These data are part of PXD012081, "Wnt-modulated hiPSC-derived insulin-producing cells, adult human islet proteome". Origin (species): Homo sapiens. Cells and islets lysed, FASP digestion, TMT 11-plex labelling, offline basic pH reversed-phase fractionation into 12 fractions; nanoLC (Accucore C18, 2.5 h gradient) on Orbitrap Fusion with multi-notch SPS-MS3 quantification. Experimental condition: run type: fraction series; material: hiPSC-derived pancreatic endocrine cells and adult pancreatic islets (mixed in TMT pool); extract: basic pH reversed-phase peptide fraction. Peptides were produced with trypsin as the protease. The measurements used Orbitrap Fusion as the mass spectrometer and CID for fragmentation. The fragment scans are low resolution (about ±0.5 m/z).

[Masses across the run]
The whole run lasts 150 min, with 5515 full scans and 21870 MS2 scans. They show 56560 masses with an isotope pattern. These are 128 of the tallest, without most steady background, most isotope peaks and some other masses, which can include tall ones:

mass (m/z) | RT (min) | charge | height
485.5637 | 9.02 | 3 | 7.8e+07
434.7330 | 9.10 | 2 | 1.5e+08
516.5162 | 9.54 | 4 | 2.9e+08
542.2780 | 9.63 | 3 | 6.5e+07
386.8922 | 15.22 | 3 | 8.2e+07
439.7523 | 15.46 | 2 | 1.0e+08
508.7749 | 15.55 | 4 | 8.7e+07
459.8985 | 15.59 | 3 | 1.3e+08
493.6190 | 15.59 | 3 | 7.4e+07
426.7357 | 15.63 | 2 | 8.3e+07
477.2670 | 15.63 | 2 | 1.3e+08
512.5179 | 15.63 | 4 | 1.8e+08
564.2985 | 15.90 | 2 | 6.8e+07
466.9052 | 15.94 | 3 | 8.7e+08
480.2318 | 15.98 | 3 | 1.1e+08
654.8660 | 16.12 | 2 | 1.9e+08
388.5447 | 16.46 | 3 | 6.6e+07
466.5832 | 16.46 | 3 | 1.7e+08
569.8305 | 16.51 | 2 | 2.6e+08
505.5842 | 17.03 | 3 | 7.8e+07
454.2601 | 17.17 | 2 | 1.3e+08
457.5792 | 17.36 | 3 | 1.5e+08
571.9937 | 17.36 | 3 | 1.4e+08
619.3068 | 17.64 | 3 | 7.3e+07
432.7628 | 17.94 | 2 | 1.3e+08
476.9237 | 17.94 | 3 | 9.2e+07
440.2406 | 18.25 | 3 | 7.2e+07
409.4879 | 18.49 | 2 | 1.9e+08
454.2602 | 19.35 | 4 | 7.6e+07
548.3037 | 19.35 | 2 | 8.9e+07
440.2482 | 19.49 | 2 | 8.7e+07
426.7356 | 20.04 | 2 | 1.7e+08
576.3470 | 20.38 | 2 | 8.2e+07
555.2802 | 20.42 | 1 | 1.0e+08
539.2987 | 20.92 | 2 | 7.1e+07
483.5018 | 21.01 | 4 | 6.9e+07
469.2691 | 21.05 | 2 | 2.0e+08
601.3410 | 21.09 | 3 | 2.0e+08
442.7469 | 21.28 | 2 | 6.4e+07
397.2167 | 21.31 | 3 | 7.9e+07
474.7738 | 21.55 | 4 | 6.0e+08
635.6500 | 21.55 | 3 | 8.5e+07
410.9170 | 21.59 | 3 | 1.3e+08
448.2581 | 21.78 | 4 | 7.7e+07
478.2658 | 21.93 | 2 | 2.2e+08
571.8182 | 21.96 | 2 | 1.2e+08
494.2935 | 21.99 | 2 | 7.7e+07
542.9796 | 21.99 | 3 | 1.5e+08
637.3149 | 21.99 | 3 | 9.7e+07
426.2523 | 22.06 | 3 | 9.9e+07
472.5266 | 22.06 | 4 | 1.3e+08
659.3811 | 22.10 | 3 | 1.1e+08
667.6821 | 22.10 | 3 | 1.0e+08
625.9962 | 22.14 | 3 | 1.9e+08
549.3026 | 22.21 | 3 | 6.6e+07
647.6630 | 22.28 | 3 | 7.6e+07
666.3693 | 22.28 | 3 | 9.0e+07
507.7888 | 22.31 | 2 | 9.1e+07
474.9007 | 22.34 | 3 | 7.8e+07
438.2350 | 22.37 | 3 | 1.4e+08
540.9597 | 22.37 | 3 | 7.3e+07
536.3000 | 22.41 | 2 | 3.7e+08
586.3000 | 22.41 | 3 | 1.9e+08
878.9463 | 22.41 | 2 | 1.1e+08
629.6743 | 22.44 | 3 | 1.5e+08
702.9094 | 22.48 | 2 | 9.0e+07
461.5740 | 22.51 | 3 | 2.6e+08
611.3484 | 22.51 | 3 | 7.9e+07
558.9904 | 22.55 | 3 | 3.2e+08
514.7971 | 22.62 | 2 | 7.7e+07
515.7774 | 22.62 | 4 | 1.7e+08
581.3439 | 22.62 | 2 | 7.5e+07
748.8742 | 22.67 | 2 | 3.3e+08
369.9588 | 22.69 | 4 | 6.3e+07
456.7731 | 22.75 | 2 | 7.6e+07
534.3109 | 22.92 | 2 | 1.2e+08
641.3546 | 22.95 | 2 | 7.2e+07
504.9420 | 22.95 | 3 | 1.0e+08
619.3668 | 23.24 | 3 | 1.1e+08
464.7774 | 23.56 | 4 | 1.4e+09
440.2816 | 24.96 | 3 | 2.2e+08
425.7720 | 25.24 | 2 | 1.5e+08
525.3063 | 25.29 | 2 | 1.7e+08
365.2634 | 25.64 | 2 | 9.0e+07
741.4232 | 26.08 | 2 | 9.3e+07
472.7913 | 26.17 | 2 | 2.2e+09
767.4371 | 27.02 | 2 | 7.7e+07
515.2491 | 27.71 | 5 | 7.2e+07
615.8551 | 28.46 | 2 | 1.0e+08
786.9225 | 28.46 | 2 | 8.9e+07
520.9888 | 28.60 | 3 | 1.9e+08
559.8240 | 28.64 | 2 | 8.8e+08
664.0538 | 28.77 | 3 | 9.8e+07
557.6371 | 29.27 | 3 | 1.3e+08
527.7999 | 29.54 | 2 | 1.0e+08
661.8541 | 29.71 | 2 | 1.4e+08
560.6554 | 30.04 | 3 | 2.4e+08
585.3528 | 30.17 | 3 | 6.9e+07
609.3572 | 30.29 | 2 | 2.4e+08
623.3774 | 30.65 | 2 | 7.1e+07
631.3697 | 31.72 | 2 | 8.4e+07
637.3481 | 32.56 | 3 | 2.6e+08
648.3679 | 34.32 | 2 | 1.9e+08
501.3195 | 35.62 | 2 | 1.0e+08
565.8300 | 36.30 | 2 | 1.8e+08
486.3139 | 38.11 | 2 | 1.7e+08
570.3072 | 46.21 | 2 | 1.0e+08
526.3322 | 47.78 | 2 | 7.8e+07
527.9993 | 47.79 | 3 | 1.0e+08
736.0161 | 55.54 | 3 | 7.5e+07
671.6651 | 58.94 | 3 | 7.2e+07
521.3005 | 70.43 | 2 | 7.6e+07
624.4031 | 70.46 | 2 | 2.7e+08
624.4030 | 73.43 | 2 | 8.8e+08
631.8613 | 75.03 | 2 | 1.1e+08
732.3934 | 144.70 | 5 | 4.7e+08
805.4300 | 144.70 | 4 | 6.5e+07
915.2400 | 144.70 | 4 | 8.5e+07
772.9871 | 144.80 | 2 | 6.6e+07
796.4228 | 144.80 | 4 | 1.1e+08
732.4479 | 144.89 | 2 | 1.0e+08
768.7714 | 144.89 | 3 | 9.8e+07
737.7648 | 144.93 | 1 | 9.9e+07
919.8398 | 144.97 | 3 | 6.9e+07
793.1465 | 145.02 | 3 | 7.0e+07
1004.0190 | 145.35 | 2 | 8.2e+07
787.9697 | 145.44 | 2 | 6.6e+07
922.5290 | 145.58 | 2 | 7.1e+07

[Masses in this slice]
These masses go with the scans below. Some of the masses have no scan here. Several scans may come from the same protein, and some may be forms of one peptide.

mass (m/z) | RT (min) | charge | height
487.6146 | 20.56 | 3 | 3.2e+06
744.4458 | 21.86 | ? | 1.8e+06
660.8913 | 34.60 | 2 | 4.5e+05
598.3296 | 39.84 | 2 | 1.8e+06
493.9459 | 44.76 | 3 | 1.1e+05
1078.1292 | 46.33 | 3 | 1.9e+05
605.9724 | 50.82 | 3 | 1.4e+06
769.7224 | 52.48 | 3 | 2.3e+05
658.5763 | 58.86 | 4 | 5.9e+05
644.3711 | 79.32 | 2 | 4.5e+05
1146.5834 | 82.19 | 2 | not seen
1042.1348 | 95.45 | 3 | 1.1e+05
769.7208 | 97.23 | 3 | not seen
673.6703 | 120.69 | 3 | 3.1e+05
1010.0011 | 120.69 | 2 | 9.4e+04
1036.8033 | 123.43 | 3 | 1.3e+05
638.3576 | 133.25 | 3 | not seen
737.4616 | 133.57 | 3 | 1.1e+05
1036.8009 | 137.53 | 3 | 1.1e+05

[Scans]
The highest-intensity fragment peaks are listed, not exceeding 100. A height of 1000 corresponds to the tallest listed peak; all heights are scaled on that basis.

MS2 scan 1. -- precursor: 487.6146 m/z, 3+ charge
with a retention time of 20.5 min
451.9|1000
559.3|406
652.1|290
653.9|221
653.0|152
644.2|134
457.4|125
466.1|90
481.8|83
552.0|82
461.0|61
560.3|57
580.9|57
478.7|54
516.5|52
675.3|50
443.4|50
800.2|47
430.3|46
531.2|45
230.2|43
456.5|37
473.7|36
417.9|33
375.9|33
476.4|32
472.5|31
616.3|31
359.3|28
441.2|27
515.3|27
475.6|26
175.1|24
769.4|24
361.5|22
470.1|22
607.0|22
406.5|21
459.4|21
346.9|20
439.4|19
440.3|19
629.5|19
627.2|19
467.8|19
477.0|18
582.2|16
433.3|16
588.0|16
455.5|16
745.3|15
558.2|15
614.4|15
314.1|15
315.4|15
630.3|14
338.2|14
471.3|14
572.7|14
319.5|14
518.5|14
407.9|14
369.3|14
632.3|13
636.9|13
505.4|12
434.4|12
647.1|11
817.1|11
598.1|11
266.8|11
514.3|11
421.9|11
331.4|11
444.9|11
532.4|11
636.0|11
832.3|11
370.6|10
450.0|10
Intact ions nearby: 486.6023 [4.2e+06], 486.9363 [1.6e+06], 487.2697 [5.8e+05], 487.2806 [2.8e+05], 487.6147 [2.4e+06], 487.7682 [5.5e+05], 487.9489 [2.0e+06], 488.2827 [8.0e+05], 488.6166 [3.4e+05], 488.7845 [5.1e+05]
Identified fragments:
175.1 → y1
451.9 → y5 2+
516.5 → y6 2+
552.0 → y7 2+
359.3 → b1
430.3 → b2
559.3 → b3
769.4 → b5
644.2 → b7 2+
531.2 → a3
481.8 → precursor-H2O 3+
560.3 → b3 M+1
Match: (tmt)-EAEPLC(cam)K(tmt)R
Est. probability: 0.95
Protein: Kinesin light chain 2 (KLC2, Q9H0B6) (or a close relative)

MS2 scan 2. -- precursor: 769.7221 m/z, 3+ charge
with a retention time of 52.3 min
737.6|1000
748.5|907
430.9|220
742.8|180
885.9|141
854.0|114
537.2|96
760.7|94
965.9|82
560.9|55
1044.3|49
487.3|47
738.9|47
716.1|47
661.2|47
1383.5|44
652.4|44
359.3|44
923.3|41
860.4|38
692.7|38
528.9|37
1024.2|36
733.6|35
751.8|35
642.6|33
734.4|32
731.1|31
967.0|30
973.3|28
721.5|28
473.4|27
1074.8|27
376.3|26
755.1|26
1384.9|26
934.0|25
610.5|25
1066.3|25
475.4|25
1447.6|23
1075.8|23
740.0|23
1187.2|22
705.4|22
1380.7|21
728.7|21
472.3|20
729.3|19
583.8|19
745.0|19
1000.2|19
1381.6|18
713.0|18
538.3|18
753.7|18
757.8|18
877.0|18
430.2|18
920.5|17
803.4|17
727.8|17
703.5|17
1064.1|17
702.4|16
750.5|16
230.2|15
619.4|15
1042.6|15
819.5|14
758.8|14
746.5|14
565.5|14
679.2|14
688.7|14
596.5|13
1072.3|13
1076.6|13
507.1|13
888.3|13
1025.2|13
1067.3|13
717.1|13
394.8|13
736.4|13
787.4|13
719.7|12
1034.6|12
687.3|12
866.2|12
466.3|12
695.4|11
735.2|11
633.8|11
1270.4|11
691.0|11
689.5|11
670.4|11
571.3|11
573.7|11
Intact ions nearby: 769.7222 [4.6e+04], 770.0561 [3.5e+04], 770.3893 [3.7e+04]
Identified fragments:
537.2 → y3
923.3 → y7
1024.2 → y8
1447.6 → y11
860.4 → b4
430.9 → b4 2+
973.3 → b5
487.3 → b5 2+
560.9 → b6 2+
642.6 → b7 2+
692.7 → b8 2+
721.5 → b9 2+
885.9 → b12 2+
965.9 → b13 2+
538.3 → y3 M+1
1025.2 → y8 M+1
Match: (tmt)-K(tmt)GTDIM(ox)YTGTLDC(cam)W(ox)R
Est. probability: 0.90
Protein: ADP/ATP translocase 2 (SLC25A5, P05141)

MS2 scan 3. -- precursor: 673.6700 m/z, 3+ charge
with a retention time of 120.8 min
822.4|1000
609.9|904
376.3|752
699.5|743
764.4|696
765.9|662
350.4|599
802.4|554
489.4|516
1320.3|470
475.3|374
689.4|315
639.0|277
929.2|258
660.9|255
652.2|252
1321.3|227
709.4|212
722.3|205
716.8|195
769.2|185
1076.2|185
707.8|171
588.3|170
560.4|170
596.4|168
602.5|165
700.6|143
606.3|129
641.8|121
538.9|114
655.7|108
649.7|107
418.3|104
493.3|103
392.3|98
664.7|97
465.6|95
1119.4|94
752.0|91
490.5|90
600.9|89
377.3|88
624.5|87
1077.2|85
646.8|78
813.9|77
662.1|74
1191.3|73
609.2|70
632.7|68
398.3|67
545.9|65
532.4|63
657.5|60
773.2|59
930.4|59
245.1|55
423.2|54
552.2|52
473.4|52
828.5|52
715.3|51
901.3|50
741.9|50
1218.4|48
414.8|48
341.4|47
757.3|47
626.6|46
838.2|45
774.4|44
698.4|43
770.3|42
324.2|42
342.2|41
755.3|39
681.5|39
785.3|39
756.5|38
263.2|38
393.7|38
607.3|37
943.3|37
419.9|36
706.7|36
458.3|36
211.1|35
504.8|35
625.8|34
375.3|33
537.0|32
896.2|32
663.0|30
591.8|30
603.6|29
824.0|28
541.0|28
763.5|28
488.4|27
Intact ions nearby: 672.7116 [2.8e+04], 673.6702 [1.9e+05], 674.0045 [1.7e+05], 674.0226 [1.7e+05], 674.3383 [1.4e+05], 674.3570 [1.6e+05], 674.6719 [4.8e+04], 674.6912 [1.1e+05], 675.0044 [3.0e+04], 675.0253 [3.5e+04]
Identified fragments:
376.3 → y1
489.4 → y2
602.5 → y3
699.5 → y4
350.4 → y4 2+
828.5 → y5
545.9 → y7 2+
625.8 → y8 2+
707.8 → y9 2+
606.3 → b3
769.2 → b4
929.2 → b5
1076.2 → b6
538.9 → b6 2+
1191.3 → b7
596.4 → b7 2+
1320.3 → b8
660.9 → b8 2+
709.4 → b9 2+
765.9 → b10 2+
822.4 → b11 2+
588.3 → b3-H2O
377.3 → y1 M+1
490.5 → y2 M+1
603.6 → y3 M+1
607.3 → b3 M+1
700.6 → y4 M+1
770.3 → b4 M+1
930.4 → b5 M+1
1077.2 → b6 M+1
1321.3 → b8 M+1
Match: (tmt)-SC(cam)EYC(cam)FDEPLLK(tmt)
Est. probability: 0.99
Protein: Serine/threonine-protein kinase Chk2 (CHEK2, O96017)

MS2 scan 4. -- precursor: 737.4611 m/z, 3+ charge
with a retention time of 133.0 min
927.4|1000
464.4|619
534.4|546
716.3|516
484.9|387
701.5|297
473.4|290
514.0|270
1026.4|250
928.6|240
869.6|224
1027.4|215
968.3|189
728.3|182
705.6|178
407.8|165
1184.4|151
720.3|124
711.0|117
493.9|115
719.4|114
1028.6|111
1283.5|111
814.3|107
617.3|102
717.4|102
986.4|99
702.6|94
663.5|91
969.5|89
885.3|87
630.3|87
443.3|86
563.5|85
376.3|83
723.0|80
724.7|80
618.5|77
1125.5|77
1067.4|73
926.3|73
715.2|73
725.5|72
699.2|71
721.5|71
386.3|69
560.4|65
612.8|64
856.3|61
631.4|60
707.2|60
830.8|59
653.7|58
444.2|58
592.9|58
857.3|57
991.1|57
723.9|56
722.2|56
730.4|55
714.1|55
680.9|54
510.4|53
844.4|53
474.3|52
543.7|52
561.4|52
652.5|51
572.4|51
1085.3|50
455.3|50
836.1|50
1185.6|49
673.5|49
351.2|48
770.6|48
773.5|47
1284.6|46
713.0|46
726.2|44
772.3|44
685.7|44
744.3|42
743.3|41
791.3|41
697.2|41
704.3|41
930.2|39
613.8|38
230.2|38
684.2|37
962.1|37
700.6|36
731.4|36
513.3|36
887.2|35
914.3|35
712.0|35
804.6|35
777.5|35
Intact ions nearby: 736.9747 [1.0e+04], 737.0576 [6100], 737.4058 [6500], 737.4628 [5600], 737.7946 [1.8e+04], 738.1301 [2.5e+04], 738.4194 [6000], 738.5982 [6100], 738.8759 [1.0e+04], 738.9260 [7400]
Identified fragments:
376.3 → y1
473.4 → y2
927.4 → y4
464.4 → y4 2+
1026.4 → y5
1125.5 → y6
563.5 → y6 2+
612.8 → y7 2+
663.5 → y8 2+
814.3 → b5
885.3 → b6
443.3 → b6 2+
986.4 → b7
493.9 → b7 2+
1085.3 → b8
1184.4 → b9
1283.5 → b10
869.6 → b12 2+
684.2 → b4-NH3
968.3 → b7-H2O
484.9 → b7-H2O 2+
534.4 → b8-H2O 2+
474.3 → y2 M+1
928.6 → y4 M+1
969.5 → b7-H2O M+1
1185.6 → b9 M+1
1284.6 → b10 M+1
Match: (tmt)-DVQEIATVVVPK(tmt)PK(tmt)
Est. probability: 0.99
Protein: Protein LLP homolog (LLPH, Q9BRT6)

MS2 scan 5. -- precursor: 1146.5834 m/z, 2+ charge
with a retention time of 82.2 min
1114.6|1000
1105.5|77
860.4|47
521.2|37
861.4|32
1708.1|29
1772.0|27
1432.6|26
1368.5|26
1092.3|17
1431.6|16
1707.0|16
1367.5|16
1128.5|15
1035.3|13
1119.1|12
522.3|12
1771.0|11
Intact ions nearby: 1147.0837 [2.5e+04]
Identified fragments:
521.2 → y3
860.4 → b4
1771.0 → b12
522.3 → y3 M+1
861.4 → b4 M+1
Match: (tmt)-K(tmt)GTDIM(ox)YTGTLDC(cam)WR as its M+1 isotope
Est. probability: 0.60
Could also be: something unlisted, probability 0.40
Protein: ADP/ATP translocase 2 (SLC25A5, P05141), if the peptide is right

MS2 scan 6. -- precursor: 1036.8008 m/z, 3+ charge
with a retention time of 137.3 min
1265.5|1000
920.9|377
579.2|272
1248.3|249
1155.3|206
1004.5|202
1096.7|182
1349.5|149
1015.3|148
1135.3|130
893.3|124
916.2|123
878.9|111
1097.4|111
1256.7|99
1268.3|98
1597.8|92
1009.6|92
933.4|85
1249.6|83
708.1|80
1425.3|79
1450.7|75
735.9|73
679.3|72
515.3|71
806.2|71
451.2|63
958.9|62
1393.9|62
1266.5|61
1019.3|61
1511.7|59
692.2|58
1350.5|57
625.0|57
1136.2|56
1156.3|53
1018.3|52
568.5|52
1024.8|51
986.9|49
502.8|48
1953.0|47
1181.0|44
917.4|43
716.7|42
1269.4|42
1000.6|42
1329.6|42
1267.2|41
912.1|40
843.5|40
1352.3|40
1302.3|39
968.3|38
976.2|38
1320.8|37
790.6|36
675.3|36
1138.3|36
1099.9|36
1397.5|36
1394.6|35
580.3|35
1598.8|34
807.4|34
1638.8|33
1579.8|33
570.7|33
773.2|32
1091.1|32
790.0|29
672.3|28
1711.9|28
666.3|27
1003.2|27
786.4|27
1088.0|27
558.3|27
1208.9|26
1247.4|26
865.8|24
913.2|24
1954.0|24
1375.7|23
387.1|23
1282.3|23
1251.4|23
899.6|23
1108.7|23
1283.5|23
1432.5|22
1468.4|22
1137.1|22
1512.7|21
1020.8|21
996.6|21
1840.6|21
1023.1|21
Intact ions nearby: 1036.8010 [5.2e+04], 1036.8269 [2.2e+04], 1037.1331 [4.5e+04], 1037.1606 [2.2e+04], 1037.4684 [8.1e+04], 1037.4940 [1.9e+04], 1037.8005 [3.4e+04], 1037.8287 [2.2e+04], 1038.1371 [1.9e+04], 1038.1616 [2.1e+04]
Identified fragments:
451.2 → y3
579.2 → y4
692.2 → y5
806.2 → y6
893.3 → y7
1155.3 → y9
1268.3 → y10
1397.5 → y11
1511.7 → y12
1375.7 → y23 2+
558.3 → b3
672.3 → b4
773.2 → b5
933.4 → b6
1004.5 → b7
1135.3 → b8
1248.3 → b9
1349.5 → b10
1450.7 → b11
1597.8 → b12
1840.6 → b14
920.9 → b14 2+
1208.9 → b19 2+
1265.5 → b20 2+
1329.6 → b21 2+
1251.4 → y10-NH3
916.2 → b6-NH3
1432.5 → b11-H2O
1256.7 → b20-H2O 2+
580.3 → y4 M+1
807.4 → y6 M+1
917.4 → b6-NH3 M+1
1136.2 → b8 M+1
1156.3 → y9 M+1
1269.4 → y10 M+1
1350.5 → b10 M+1
1512.7 → y12 M+1
1598.8 → b12 M+1
Match: (tmt)-EAQNTC(cam)AMLTTFNEIDM(ox)SNIQEM(ox)R
Est. probability: 0.99
Protein: Dihydrolipoyllysine-residue succinyltransferase component of 2-oxoglutarate dehydrogenase complex, mitochondrial (DLST, P36957)

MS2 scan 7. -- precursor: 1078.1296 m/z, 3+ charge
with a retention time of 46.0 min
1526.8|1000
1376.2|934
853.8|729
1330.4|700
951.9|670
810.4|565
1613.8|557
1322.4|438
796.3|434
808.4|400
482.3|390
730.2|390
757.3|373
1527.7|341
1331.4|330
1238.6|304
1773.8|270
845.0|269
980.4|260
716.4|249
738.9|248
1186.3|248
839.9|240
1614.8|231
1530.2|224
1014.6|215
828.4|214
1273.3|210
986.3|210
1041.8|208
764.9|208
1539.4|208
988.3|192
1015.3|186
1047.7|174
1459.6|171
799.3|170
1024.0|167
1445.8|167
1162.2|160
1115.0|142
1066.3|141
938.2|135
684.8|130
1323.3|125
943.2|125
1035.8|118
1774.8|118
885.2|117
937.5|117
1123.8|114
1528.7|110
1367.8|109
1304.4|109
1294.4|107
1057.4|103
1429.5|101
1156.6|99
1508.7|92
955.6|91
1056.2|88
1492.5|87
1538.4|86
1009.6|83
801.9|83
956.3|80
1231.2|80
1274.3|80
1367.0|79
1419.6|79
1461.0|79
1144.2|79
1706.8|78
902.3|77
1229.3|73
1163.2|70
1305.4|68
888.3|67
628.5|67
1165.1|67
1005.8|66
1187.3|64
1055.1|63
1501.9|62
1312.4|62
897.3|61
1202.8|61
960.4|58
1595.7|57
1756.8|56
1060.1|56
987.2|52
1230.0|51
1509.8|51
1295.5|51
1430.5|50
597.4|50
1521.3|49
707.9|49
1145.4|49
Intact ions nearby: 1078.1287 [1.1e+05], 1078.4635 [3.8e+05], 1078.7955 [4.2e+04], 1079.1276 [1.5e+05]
Identified fragments:
482.3 → y4
597.4 → y5
757.3 → y6
885.2 → y7
986.3 → y8
1186.3 → y10
1273.3 → y11
1330.4 → y12
1429.5 → y13
1526.8 → y14
1613.8 → y15
1773.8 → y16
1035.8 → y18 2+
1445.8 → y26 2+
628.5 → b4
828.4 → b6
988.3 → b7
1322.4 → b10
1459.6 → b11
730.2 → b11 2+
1706.8 → b13
853.8 → b13 2+
902.3 → b14 2+
951.9 → b15 2+
980.4 → b16 2+
1024.0 → b17 2+
1376.2 → b23 2+
1419.6 → b24 2+
1595.7 → y15-H2O
1057.4 → b8-H2O
845.0 → b13-H2O 2+
960.4 → a7
810.4 → b12 2+ or b6-H2O
1238.6 → y22 2+ or b21 2+
987.2 → y8 M+1
1187.3 → y10 M+1
1274.3 → y11 M+1
1323.3 → b10 M+1
1331.4 → y12 M+1
1430.5 → y13 M+1
1527.7 → y14 M+1
1614.8 → y15 M+1
1774.8 → y16 M+1
Match: (tmt)-LGNNEAC(cam)SSC(cam)HC(cam)SPVGSLSTQC(cam)DSYGR
Est. probability: 0.99
Protein: Laminin subunit gamma-1 (LAMC1, P11047)

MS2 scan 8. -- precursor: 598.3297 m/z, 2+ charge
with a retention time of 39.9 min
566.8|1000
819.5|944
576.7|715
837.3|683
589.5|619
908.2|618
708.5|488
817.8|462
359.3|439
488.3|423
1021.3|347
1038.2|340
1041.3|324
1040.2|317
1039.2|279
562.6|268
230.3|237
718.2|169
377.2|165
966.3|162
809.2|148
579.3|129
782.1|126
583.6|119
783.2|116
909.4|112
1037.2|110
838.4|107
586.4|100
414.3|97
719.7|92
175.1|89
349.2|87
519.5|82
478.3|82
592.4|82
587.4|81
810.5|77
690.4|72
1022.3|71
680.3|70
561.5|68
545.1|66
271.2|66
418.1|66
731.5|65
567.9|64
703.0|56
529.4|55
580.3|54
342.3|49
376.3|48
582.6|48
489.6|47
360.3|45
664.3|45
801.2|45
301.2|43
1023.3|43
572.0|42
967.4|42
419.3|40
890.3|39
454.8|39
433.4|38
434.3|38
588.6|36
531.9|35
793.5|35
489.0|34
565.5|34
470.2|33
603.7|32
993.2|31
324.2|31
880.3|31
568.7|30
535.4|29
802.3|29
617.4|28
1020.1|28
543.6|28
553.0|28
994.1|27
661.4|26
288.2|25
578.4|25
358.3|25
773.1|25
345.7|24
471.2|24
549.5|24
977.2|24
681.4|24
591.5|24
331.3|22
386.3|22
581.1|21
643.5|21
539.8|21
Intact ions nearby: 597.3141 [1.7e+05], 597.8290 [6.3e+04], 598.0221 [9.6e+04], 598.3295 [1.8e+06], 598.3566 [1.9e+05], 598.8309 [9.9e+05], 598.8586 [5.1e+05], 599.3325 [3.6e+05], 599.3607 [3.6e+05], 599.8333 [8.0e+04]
Identified fragments:
175.1 → y1
288.2 → y2
359.3 → y3
488.3 → y4
617.4 → y5
718.2 → y6
819.5 → y7
377.2 → b1
478.3 → b2
579.3 → b3
708.5 → b4
837.3 → b5
908.2 → b6
470.2 → y4-H2O
690.4 → b4-H2O
890.3 → b6-H2O
349.2 → a1
589.5 → precursor-H2O 2+
360.3 → y3 M+1
580.3 → b3 M+1
838.4 → b5 M+1
909.4 → b6 M+1
Match: (tmt)-FTTEEALR
Est. probability: 0.99
Protein: Serine/threonine-protein kinase Chk2 (CHEK2, O96017)

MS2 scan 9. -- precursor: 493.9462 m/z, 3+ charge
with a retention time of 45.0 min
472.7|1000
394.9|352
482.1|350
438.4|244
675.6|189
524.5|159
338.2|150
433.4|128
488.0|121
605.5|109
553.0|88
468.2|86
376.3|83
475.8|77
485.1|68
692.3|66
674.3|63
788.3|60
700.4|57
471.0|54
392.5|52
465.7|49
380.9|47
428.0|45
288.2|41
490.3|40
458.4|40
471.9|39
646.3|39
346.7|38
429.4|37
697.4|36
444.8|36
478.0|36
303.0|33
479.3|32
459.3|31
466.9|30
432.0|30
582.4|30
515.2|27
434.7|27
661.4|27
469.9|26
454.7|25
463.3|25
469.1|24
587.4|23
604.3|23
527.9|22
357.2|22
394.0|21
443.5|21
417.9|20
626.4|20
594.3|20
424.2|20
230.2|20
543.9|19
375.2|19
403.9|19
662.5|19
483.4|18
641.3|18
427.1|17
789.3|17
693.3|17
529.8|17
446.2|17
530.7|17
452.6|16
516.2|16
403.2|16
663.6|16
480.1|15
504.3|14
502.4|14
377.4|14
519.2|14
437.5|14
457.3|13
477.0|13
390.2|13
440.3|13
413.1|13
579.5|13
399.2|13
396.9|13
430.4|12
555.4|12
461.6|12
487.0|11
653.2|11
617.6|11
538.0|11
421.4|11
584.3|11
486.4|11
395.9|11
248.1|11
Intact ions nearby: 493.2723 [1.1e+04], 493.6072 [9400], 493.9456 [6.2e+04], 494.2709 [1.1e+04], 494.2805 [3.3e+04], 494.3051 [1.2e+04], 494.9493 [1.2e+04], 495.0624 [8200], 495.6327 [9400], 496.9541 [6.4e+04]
Identified fragments:
376.3 → y1
433.4 → y2
605.5 → y4
604.3 → b3
675.6 → b4
394.9 → b5 2+
438.4 → b6 2+
524.5 → b8 2+
553.0 → b9 2+
488.0 → precursor-H2O 3+
377.4 → y1 M+1
Match: (tmt)-NIM(ox)ALSDGGK(tmt)
Est. probability: 0.99
Protein: Calbindin (CALB1, P05937)

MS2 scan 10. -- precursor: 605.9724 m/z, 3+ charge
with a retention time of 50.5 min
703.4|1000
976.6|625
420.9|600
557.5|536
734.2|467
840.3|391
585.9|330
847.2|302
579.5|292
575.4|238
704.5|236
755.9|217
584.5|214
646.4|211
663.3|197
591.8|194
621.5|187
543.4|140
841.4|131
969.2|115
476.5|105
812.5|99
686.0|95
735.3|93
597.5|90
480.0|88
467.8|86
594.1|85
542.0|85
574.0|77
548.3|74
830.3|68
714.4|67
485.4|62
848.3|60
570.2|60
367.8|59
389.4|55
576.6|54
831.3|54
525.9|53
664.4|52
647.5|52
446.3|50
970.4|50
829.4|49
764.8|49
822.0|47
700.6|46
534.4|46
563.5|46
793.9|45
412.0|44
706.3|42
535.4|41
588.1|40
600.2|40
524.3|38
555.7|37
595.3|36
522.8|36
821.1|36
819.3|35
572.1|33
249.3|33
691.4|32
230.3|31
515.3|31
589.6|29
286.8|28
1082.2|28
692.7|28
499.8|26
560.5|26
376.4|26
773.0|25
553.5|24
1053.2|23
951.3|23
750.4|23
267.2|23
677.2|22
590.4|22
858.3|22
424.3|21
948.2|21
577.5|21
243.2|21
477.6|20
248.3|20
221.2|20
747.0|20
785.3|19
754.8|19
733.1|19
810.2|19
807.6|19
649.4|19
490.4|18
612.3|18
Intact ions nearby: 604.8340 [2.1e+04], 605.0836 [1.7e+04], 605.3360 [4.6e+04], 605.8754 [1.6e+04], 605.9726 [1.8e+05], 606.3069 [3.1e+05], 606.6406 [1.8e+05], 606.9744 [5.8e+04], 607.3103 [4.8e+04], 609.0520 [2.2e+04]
Identified fragments:
389.4 → y3
575.4 → y4
646.4 → y5
703.4 → y6
840.3 → y7
420.9 → y7 2+
969.2 → y8
542.0 → y9 2+
686.0 → y12 2+
750.4 → y13 2+
446.3 → b2
663.3 → b4
734.2 → b5
847.2 → b6
976.6 → b7
557.5 → b8 2+
585.9 → b9 2+
621.5 → b10 2+
829.4 → b6-H2O
755.9 → b12-H2O 2+
812.5 → b13-H2O 2+
647.5 → y5 M+1
664.4 → b4 M+1
704.5 → y6 M+1
735.3 → b5 M+1
841.4 → y7 M+1
848.3 → b6 M+1
970.4 → y8 M+1
Match: (tmt)-SEC(cam)GALEHGAWTLR
Est. probability: 0.99
Protein: Cryptic family protein 1B (CFC1B, P0CG36) (or a close relative)

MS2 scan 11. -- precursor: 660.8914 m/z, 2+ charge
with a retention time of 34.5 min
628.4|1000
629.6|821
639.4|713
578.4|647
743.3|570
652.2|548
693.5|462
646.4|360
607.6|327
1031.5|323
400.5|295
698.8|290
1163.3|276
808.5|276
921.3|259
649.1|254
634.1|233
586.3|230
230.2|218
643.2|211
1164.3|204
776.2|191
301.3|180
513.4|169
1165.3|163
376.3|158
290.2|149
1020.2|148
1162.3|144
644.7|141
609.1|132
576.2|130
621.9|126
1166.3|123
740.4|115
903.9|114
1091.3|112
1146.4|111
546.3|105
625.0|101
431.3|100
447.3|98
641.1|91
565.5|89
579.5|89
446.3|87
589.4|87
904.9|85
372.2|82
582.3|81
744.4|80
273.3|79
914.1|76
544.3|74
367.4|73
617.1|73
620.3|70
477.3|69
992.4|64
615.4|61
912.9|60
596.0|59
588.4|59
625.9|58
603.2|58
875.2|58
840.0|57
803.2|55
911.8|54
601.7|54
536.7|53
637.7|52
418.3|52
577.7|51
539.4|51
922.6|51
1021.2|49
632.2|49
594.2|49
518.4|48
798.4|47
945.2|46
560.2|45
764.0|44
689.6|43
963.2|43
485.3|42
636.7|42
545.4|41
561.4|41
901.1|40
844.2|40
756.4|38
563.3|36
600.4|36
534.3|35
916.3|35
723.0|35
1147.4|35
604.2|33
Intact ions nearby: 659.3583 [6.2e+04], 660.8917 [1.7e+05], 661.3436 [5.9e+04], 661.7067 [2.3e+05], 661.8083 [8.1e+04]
Identified fragments:
376.3 → y1
477.3 → y2
578.4 → y3
693.5 → y4
808.5 → y5
301.3 → b1
400.5 → b2
513.4 → b3
628.4 → b4
743.3 → b5
273.3 → a1
372.2 → a2
485.3 → a3
652.2 → precursor-H2O 2+
579.5 → y3 M+1
744.4 → b5 M+1
Match: (tmt)-AVIDDTTK(tmt)
Est. probability: 0.99
Protein: Dihydrolipoyllysine-residue succinyltransferase component of 2-oxoglutarate dehydrogenase complex, mitochondrial (DLST, P36957)

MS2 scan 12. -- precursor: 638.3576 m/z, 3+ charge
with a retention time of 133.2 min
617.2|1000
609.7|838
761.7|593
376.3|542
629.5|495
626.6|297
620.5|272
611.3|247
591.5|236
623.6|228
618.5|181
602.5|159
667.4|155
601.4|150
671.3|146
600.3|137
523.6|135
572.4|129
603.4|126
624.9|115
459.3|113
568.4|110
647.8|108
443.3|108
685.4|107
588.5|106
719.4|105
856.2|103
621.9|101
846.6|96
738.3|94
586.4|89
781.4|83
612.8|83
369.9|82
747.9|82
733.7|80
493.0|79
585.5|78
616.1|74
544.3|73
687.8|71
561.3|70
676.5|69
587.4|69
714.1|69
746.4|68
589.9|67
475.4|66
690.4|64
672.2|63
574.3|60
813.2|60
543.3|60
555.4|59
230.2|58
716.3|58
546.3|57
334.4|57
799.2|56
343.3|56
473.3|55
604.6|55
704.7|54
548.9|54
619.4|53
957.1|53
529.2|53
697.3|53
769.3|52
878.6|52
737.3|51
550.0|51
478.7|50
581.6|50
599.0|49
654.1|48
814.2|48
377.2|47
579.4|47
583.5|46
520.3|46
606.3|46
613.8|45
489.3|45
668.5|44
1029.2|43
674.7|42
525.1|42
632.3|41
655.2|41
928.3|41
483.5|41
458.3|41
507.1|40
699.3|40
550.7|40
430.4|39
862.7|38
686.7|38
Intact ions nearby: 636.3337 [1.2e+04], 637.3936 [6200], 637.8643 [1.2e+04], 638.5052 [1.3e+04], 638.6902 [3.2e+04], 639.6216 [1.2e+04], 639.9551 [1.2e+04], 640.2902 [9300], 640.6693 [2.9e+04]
Identified fragments:
459.3 → y3
572.4 → y4
588.5 → y10 2+
343.3 → b1
568.4 → b3
667.4 → b4
738.3 → b5
369.9 → b5 2+
621.9 → b10 2+
612.8 → b10-H2O 2+
671.3 → y5 or b11 2+
668.5 → b4 M+1
Match: (tmt)-LPQVAM(ox)ATGQVLFHR
Est. probability: 0.90
Protein: Cyclin-L1 (CCNL1, Q9UK58)

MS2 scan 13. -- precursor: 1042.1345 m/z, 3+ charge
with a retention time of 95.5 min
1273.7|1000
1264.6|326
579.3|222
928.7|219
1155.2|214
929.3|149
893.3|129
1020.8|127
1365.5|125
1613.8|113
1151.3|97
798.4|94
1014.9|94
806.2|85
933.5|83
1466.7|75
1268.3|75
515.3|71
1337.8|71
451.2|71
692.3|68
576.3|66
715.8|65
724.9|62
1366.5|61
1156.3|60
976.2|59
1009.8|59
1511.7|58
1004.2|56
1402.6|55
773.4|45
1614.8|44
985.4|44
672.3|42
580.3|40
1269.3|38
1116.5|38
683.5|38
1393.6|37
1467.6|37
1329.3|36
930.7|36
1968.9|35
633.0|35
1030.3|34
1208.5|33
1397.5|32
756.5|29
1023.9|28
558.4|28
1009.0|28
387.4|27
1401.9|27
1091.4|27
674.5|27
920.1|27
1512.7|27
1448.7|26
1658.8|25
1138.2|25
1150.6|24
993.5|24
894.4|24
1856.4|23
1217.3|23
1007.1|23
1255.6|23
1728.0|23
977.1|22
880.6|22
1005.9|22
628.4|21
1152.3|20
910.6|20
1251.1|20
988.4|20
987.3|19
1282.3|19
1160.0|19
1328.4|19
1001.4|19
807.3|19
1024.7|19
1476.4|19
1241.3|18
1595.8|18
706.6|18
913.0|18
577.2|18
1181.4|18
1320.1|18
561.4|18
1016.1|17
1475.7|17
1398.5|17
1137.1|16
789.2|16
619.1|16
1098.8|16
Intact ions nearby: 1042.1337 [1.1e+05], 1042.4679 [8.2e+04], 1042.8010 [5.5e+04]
Relative to scan 6, the neutral mass is about 16.00 Da heavier. The peaks in common include scan 6's b3, b4, b5, b6, y9, y11 and y12. Shifted by that mass: scan 6's b8 to 1151.3, b9 to 1264.6, b10 to 1365.5, b11 to 1466.7, b12 to 1613.8.
Identified fragments:
1155.2 → y9
1397.5 → y11
1511.7 → y12
1658.8 → y13
880.6 → y14 2+
558.4 → b3
672.3 → b4
773.4 → b5
933.5 → b6
1151.3 → b8
1264.6 → b9
1365.5 → b10
1466.7 → b11
1613.8 → b12
928.7 → b14 2+
985.4 → b15 2+
1448.7 → b11-H2O
798.4 → b12-H2O 2+
1152.3 → b8 M+1
1156.3 → y9 M+1
1366.5 → b10 M+1
1398.5 → y11 M+1
1467.6 → b11 M+1
1512.7 → y12 M+1
1614.8 → b12 M+1
Match: (tmt)-EAQNTC(cam)AM(ox)LTTFNEIDMSNIQEM(diox)R
Est. probability: 0.75
Could also be: (tmt)-EAQNTC(cam)AM(ox)LTTFNEIDM(diox)SNIQEMR, probability 0.10; something unlisted, probability 0.15
Positional isomers that this scan does not fully resolve.
Protein: Dihydrolipoyllysine-residue succinyltransferase component of 2-oxoglutarate dehydrogenase complex, mitochondrial (DLST, P36957)

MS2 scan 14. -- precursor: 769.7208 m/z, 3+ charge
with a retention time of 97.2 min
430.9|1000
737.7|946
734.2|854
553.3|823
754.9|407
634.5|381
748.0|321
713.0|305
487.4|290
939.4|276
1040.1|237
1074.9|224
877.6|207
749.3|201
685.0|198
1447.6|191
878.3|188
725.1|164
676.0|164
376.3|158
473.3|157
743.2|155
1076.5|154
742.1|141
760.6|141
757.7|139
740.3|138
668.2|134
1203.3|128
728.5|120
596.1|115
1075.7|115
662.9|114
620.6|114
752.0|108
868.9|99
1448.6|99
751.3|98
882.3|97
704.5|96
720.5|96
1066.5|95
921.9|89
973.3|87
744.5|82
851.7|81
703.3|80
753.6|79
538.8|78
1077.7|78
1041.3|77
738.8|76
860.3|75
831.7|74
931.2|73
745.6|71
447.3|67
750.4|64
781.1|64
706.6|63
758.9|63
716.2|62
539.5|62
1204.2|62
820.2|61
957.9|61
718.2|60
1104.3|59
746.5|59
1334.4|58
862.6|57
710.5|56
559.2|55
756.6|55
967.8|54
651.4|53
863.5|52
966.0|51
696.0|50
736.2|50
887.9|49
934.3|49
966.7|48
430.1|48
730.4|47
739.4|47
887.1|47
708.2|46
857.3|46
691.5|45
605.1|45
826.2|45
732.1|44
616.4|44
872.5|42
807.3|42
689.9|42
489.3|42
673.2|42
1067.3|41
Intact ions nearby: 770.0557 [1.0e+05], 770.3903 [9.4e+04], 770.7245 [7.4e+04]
Same precursor as scan 2, but 45 min later. A modification may sit on another residue here, which would move the fragments between the two sites. The peaks in common include scan 2's b4 2+, b5 2+ and y11.
Identified fragments:
553.3 → y3
668.2 → y4
882.3 → y6
939.4 → y7
1447.6 → y11
430.9 → b4 2+
487.4 → b5 2+
634.5 → b7 2+
685.0 → b8 2+
713.0 → b9 2+
878.3 → b12 2+
728.5 → b3-NH3
676.0 → b8-H2O 2+
704.5 → b9-H2O 2+
754.9 → b10-H2O 2+
1448.6 → y11 M+1
Match: (tmt)-K(tmt)GTDIMYTGTLDC(cam)W(diox)R
Est. probability: 0.90
Protein: ADP/ATP translocase 2 (SLC25A5, P05141)

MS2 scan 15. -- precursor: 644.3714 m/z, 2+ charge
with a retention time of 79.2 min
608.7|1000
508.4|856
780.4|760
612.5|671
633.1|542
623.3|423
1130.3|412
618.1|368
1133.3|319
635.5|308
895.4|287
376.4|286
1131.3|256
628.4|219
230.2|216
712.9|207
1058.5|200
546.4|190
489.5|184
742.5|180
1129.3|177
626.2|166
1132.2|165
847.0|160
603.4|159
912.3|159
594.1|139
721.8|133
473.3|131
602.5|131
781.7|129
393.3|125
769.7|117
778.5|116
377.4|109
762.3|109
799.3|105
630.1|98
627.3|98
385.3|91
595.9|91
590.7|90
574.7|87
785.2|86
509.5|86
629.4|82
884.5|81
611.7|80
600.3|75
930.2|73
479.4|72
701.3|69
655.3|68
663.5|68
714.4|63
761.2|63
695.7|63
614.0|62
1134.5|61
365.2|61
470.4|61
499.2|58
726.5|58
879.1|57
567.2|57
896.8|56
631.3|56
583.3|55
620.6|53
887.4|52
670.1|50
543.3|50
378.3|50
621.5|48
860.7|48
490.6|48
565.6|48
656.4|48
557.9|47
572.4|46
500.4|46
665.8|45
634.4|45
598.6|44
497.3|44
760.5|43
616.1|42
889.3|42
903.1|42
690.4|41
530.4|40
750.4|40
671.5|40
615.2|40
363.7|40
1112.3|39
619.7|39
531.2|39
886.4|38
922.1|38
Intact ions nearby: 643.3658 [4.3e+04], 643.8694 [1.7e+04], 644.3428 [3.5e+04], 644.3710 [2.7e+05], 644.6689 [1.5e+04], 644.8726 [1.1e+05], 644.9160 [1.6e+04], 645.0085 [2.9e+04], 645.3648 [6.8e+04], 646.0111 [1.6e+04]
Identified fragments:
376.4 → y1
489.5 → y2
546.4 → y3
780.4 → y5
393.3 → b1
508.4 → b2
655.3 → b3
742.5 → b4
799.3 → b5
365.2 → a1
635.5 → precursor-H2O 2+
490.6 → y2 M+1
509.5 → b2 M+1
Match: (tmt)-YDFSGLK(tmt)
Est. probability: 0.99
Protein: Ceramide kinase (CERK, Q8TCT0)

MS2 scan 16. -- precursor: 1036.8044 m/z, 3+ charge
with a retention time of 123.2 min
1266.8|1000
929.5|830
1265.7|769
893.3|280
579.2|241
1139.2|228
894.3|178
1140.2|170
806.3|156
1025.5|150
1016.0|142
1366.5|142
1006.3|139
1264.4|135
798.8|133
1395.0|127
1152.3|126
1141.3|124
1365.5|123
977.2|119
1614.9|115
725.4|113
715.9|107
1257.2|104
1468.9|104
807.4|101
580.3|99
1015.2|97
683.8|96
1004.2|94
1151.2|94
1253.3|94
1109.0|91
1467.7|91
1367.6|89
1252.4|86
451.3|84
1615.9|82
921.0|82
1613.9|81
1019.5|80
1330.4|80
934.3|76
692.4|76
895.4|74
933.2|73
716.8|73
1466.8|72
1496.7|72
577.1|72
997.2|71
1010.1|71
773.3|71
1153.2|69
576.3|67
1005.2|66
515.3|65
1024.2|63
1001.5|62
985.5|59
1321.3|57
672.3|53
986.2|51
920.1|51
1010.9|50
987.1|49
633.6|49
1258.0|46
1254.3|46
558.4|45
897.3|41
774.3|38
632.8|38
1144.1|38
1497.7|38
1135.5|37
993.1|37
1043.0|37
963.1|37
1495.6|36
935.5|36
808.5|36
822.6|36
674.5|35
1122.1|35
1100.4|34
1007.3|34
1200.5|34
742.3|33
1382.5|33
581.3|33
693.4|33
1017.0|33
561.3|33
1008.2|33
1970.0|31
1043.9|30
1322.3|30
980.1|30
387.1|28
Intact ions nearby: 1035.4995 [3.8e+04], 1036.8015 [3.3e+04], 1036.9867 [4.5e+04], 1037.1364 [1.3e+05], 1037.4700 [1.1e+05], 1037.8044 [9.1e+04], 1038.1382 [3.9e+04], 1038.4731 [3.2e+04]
Same precursor as scan 6, but 14 min earlier. A modification may sit on another residue here, which would move the fragments between the two sites. The peaks in common include scan 6's b6, b7, b20 2+, y3, y4, y5, y6 and y7.
Identified fragments:
451.3 → y3
579.2 → y4
692.4 → y5
806.3 → y6
893.3 → y7
1139.2 → y9
1252.4 → y10
1495.6 → y12
558.4 → b3
672.3 → b4
773.3 → b5
933.2 → b6
1004.2 → b7
1151.2 → b8
1264.4 → b9
1365.5 → b10
1466.8 → b11
1613.9 → b12
1970.0 → b15
985.5 → b15 2+
1043.0 → b16 2+
1109.0 → b17 2+
1152.3 → b18 2+
1265.7 → b20 2+
1467.7 → b23 2+
1006.3 → y8-H2O
1266.8 → y21-H2O 2+
1366.5 → y23-H2O 2+
580.3 → y4 M+1
693.4 → y5 M+1
774.3 → b5 M+1
894.3 → y7 M+1
1005.2 → b7 M+1
1140.2 → y9 M+1
Match: (tmt)-EAQNTC(cam)AM(ox)LTTFNEIDMSNIQEM(ox)R
Est. probability: 0.99
Protein: Dihydrolipoyllysine-residue succinyltransferase component of 2-oxoglutarate dehydrogenase complex, mitochondrial (DLST, P36957)

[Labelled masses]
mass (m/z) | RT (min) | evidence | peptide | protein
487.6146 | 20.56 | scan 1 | (tmt)-EAEPLC(cam)K(tmt)R | KLC2 (or a close relative)
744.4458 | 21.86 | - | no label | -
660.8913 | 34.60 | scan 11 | (tmt)-AVIDDTTK(tmt) | DLST
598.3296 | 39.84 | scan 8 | (tmt)-FTTEEALR | CHEK2
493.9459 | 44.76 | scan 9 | (tmt)-NIM(ox)ALSDGGK(tmt) | CALB1
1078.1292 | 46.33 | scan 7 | (tmt)-LGNNEAC(cam)SSC(cam)HC(cam)SPVGSLSTQC(cam)DSYGR | LAMC1
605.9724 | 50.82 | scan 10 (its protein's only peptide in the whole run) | (tmt)-SEC(cam)GALEHGAWTLR | CFC1B (or a close relative) (rests on one peptide)
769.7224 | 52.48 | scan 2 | (tmt)-K(tmt)GTDIM(ox)YTGTLDC(cam)W(ox)R | SLC25A5
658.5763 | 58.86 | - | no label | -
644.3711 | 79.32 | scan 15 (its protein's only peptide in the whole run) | (tmt)-YDFSGLK(tmt) | CERK (rests on one peptide)
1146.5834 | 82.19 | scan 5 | (tmt)-K(tmt)GTDIM(ox)YTGTLDC(cam)WR as its M+1 isotope (uncertain) | SLC25A5, if the peptide is right
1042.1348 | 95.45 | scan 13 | (tmt)-EAQNTC(cam)AM(ox)LTTFNEIDMSNIQEM(diox)R (site uncertain) | DLST
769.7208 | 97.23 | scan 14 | (tmt)-K(tmt)GTDIMYTGTLDC(cam)W(diox)R | SLC25A5
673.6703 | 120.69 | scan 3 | (tmt)-SC(cam)EYC(cam)FDEPLLK(tmt) | CHEK2
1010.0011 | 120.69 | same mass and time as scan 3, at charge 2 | (tmt)-SC(cam)EYC(cam)FDEPLLK(tmt) | CHEK2
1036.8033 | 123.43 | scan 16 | (tmt)-EAQNTC(cam)AM(ox)LTTFNEIDMSNIQEM(ox)R | DLST
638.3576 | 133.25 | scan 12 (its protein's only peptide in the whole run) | (tmt)-LPQVAM(ox)ATGQVLFHR | CCNL1 (rests on one peptide)
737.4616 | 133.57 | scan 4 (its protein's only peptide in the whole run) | (tmt)-DVQEIATVVVPK(tmt)PK(tmt) | LLPH (rests on one peptide)
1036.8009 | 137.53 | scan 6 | (tmt)-EAQNTC(cam)AMLTTFNEIDM(ox)SNIQEM(ox)R | DLST

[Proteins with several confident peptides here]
- Scans 3 and 8: 2 peptides of Serine/threonine-protein kinase Chk2 (CHEK2, O96017). These scans cover residues 120-131 and 475-482 of its 543 residues.
- Scans 6, 11, 13 and 16: 2 peptides of Dihydrolipoyllysine-residue succinyltransferase component of 2-oxoglutarate dehydrogenase complex, mitochondrial (DLST, P36957). These scans cover residues 240-263 and 300-307 of its 453 residues.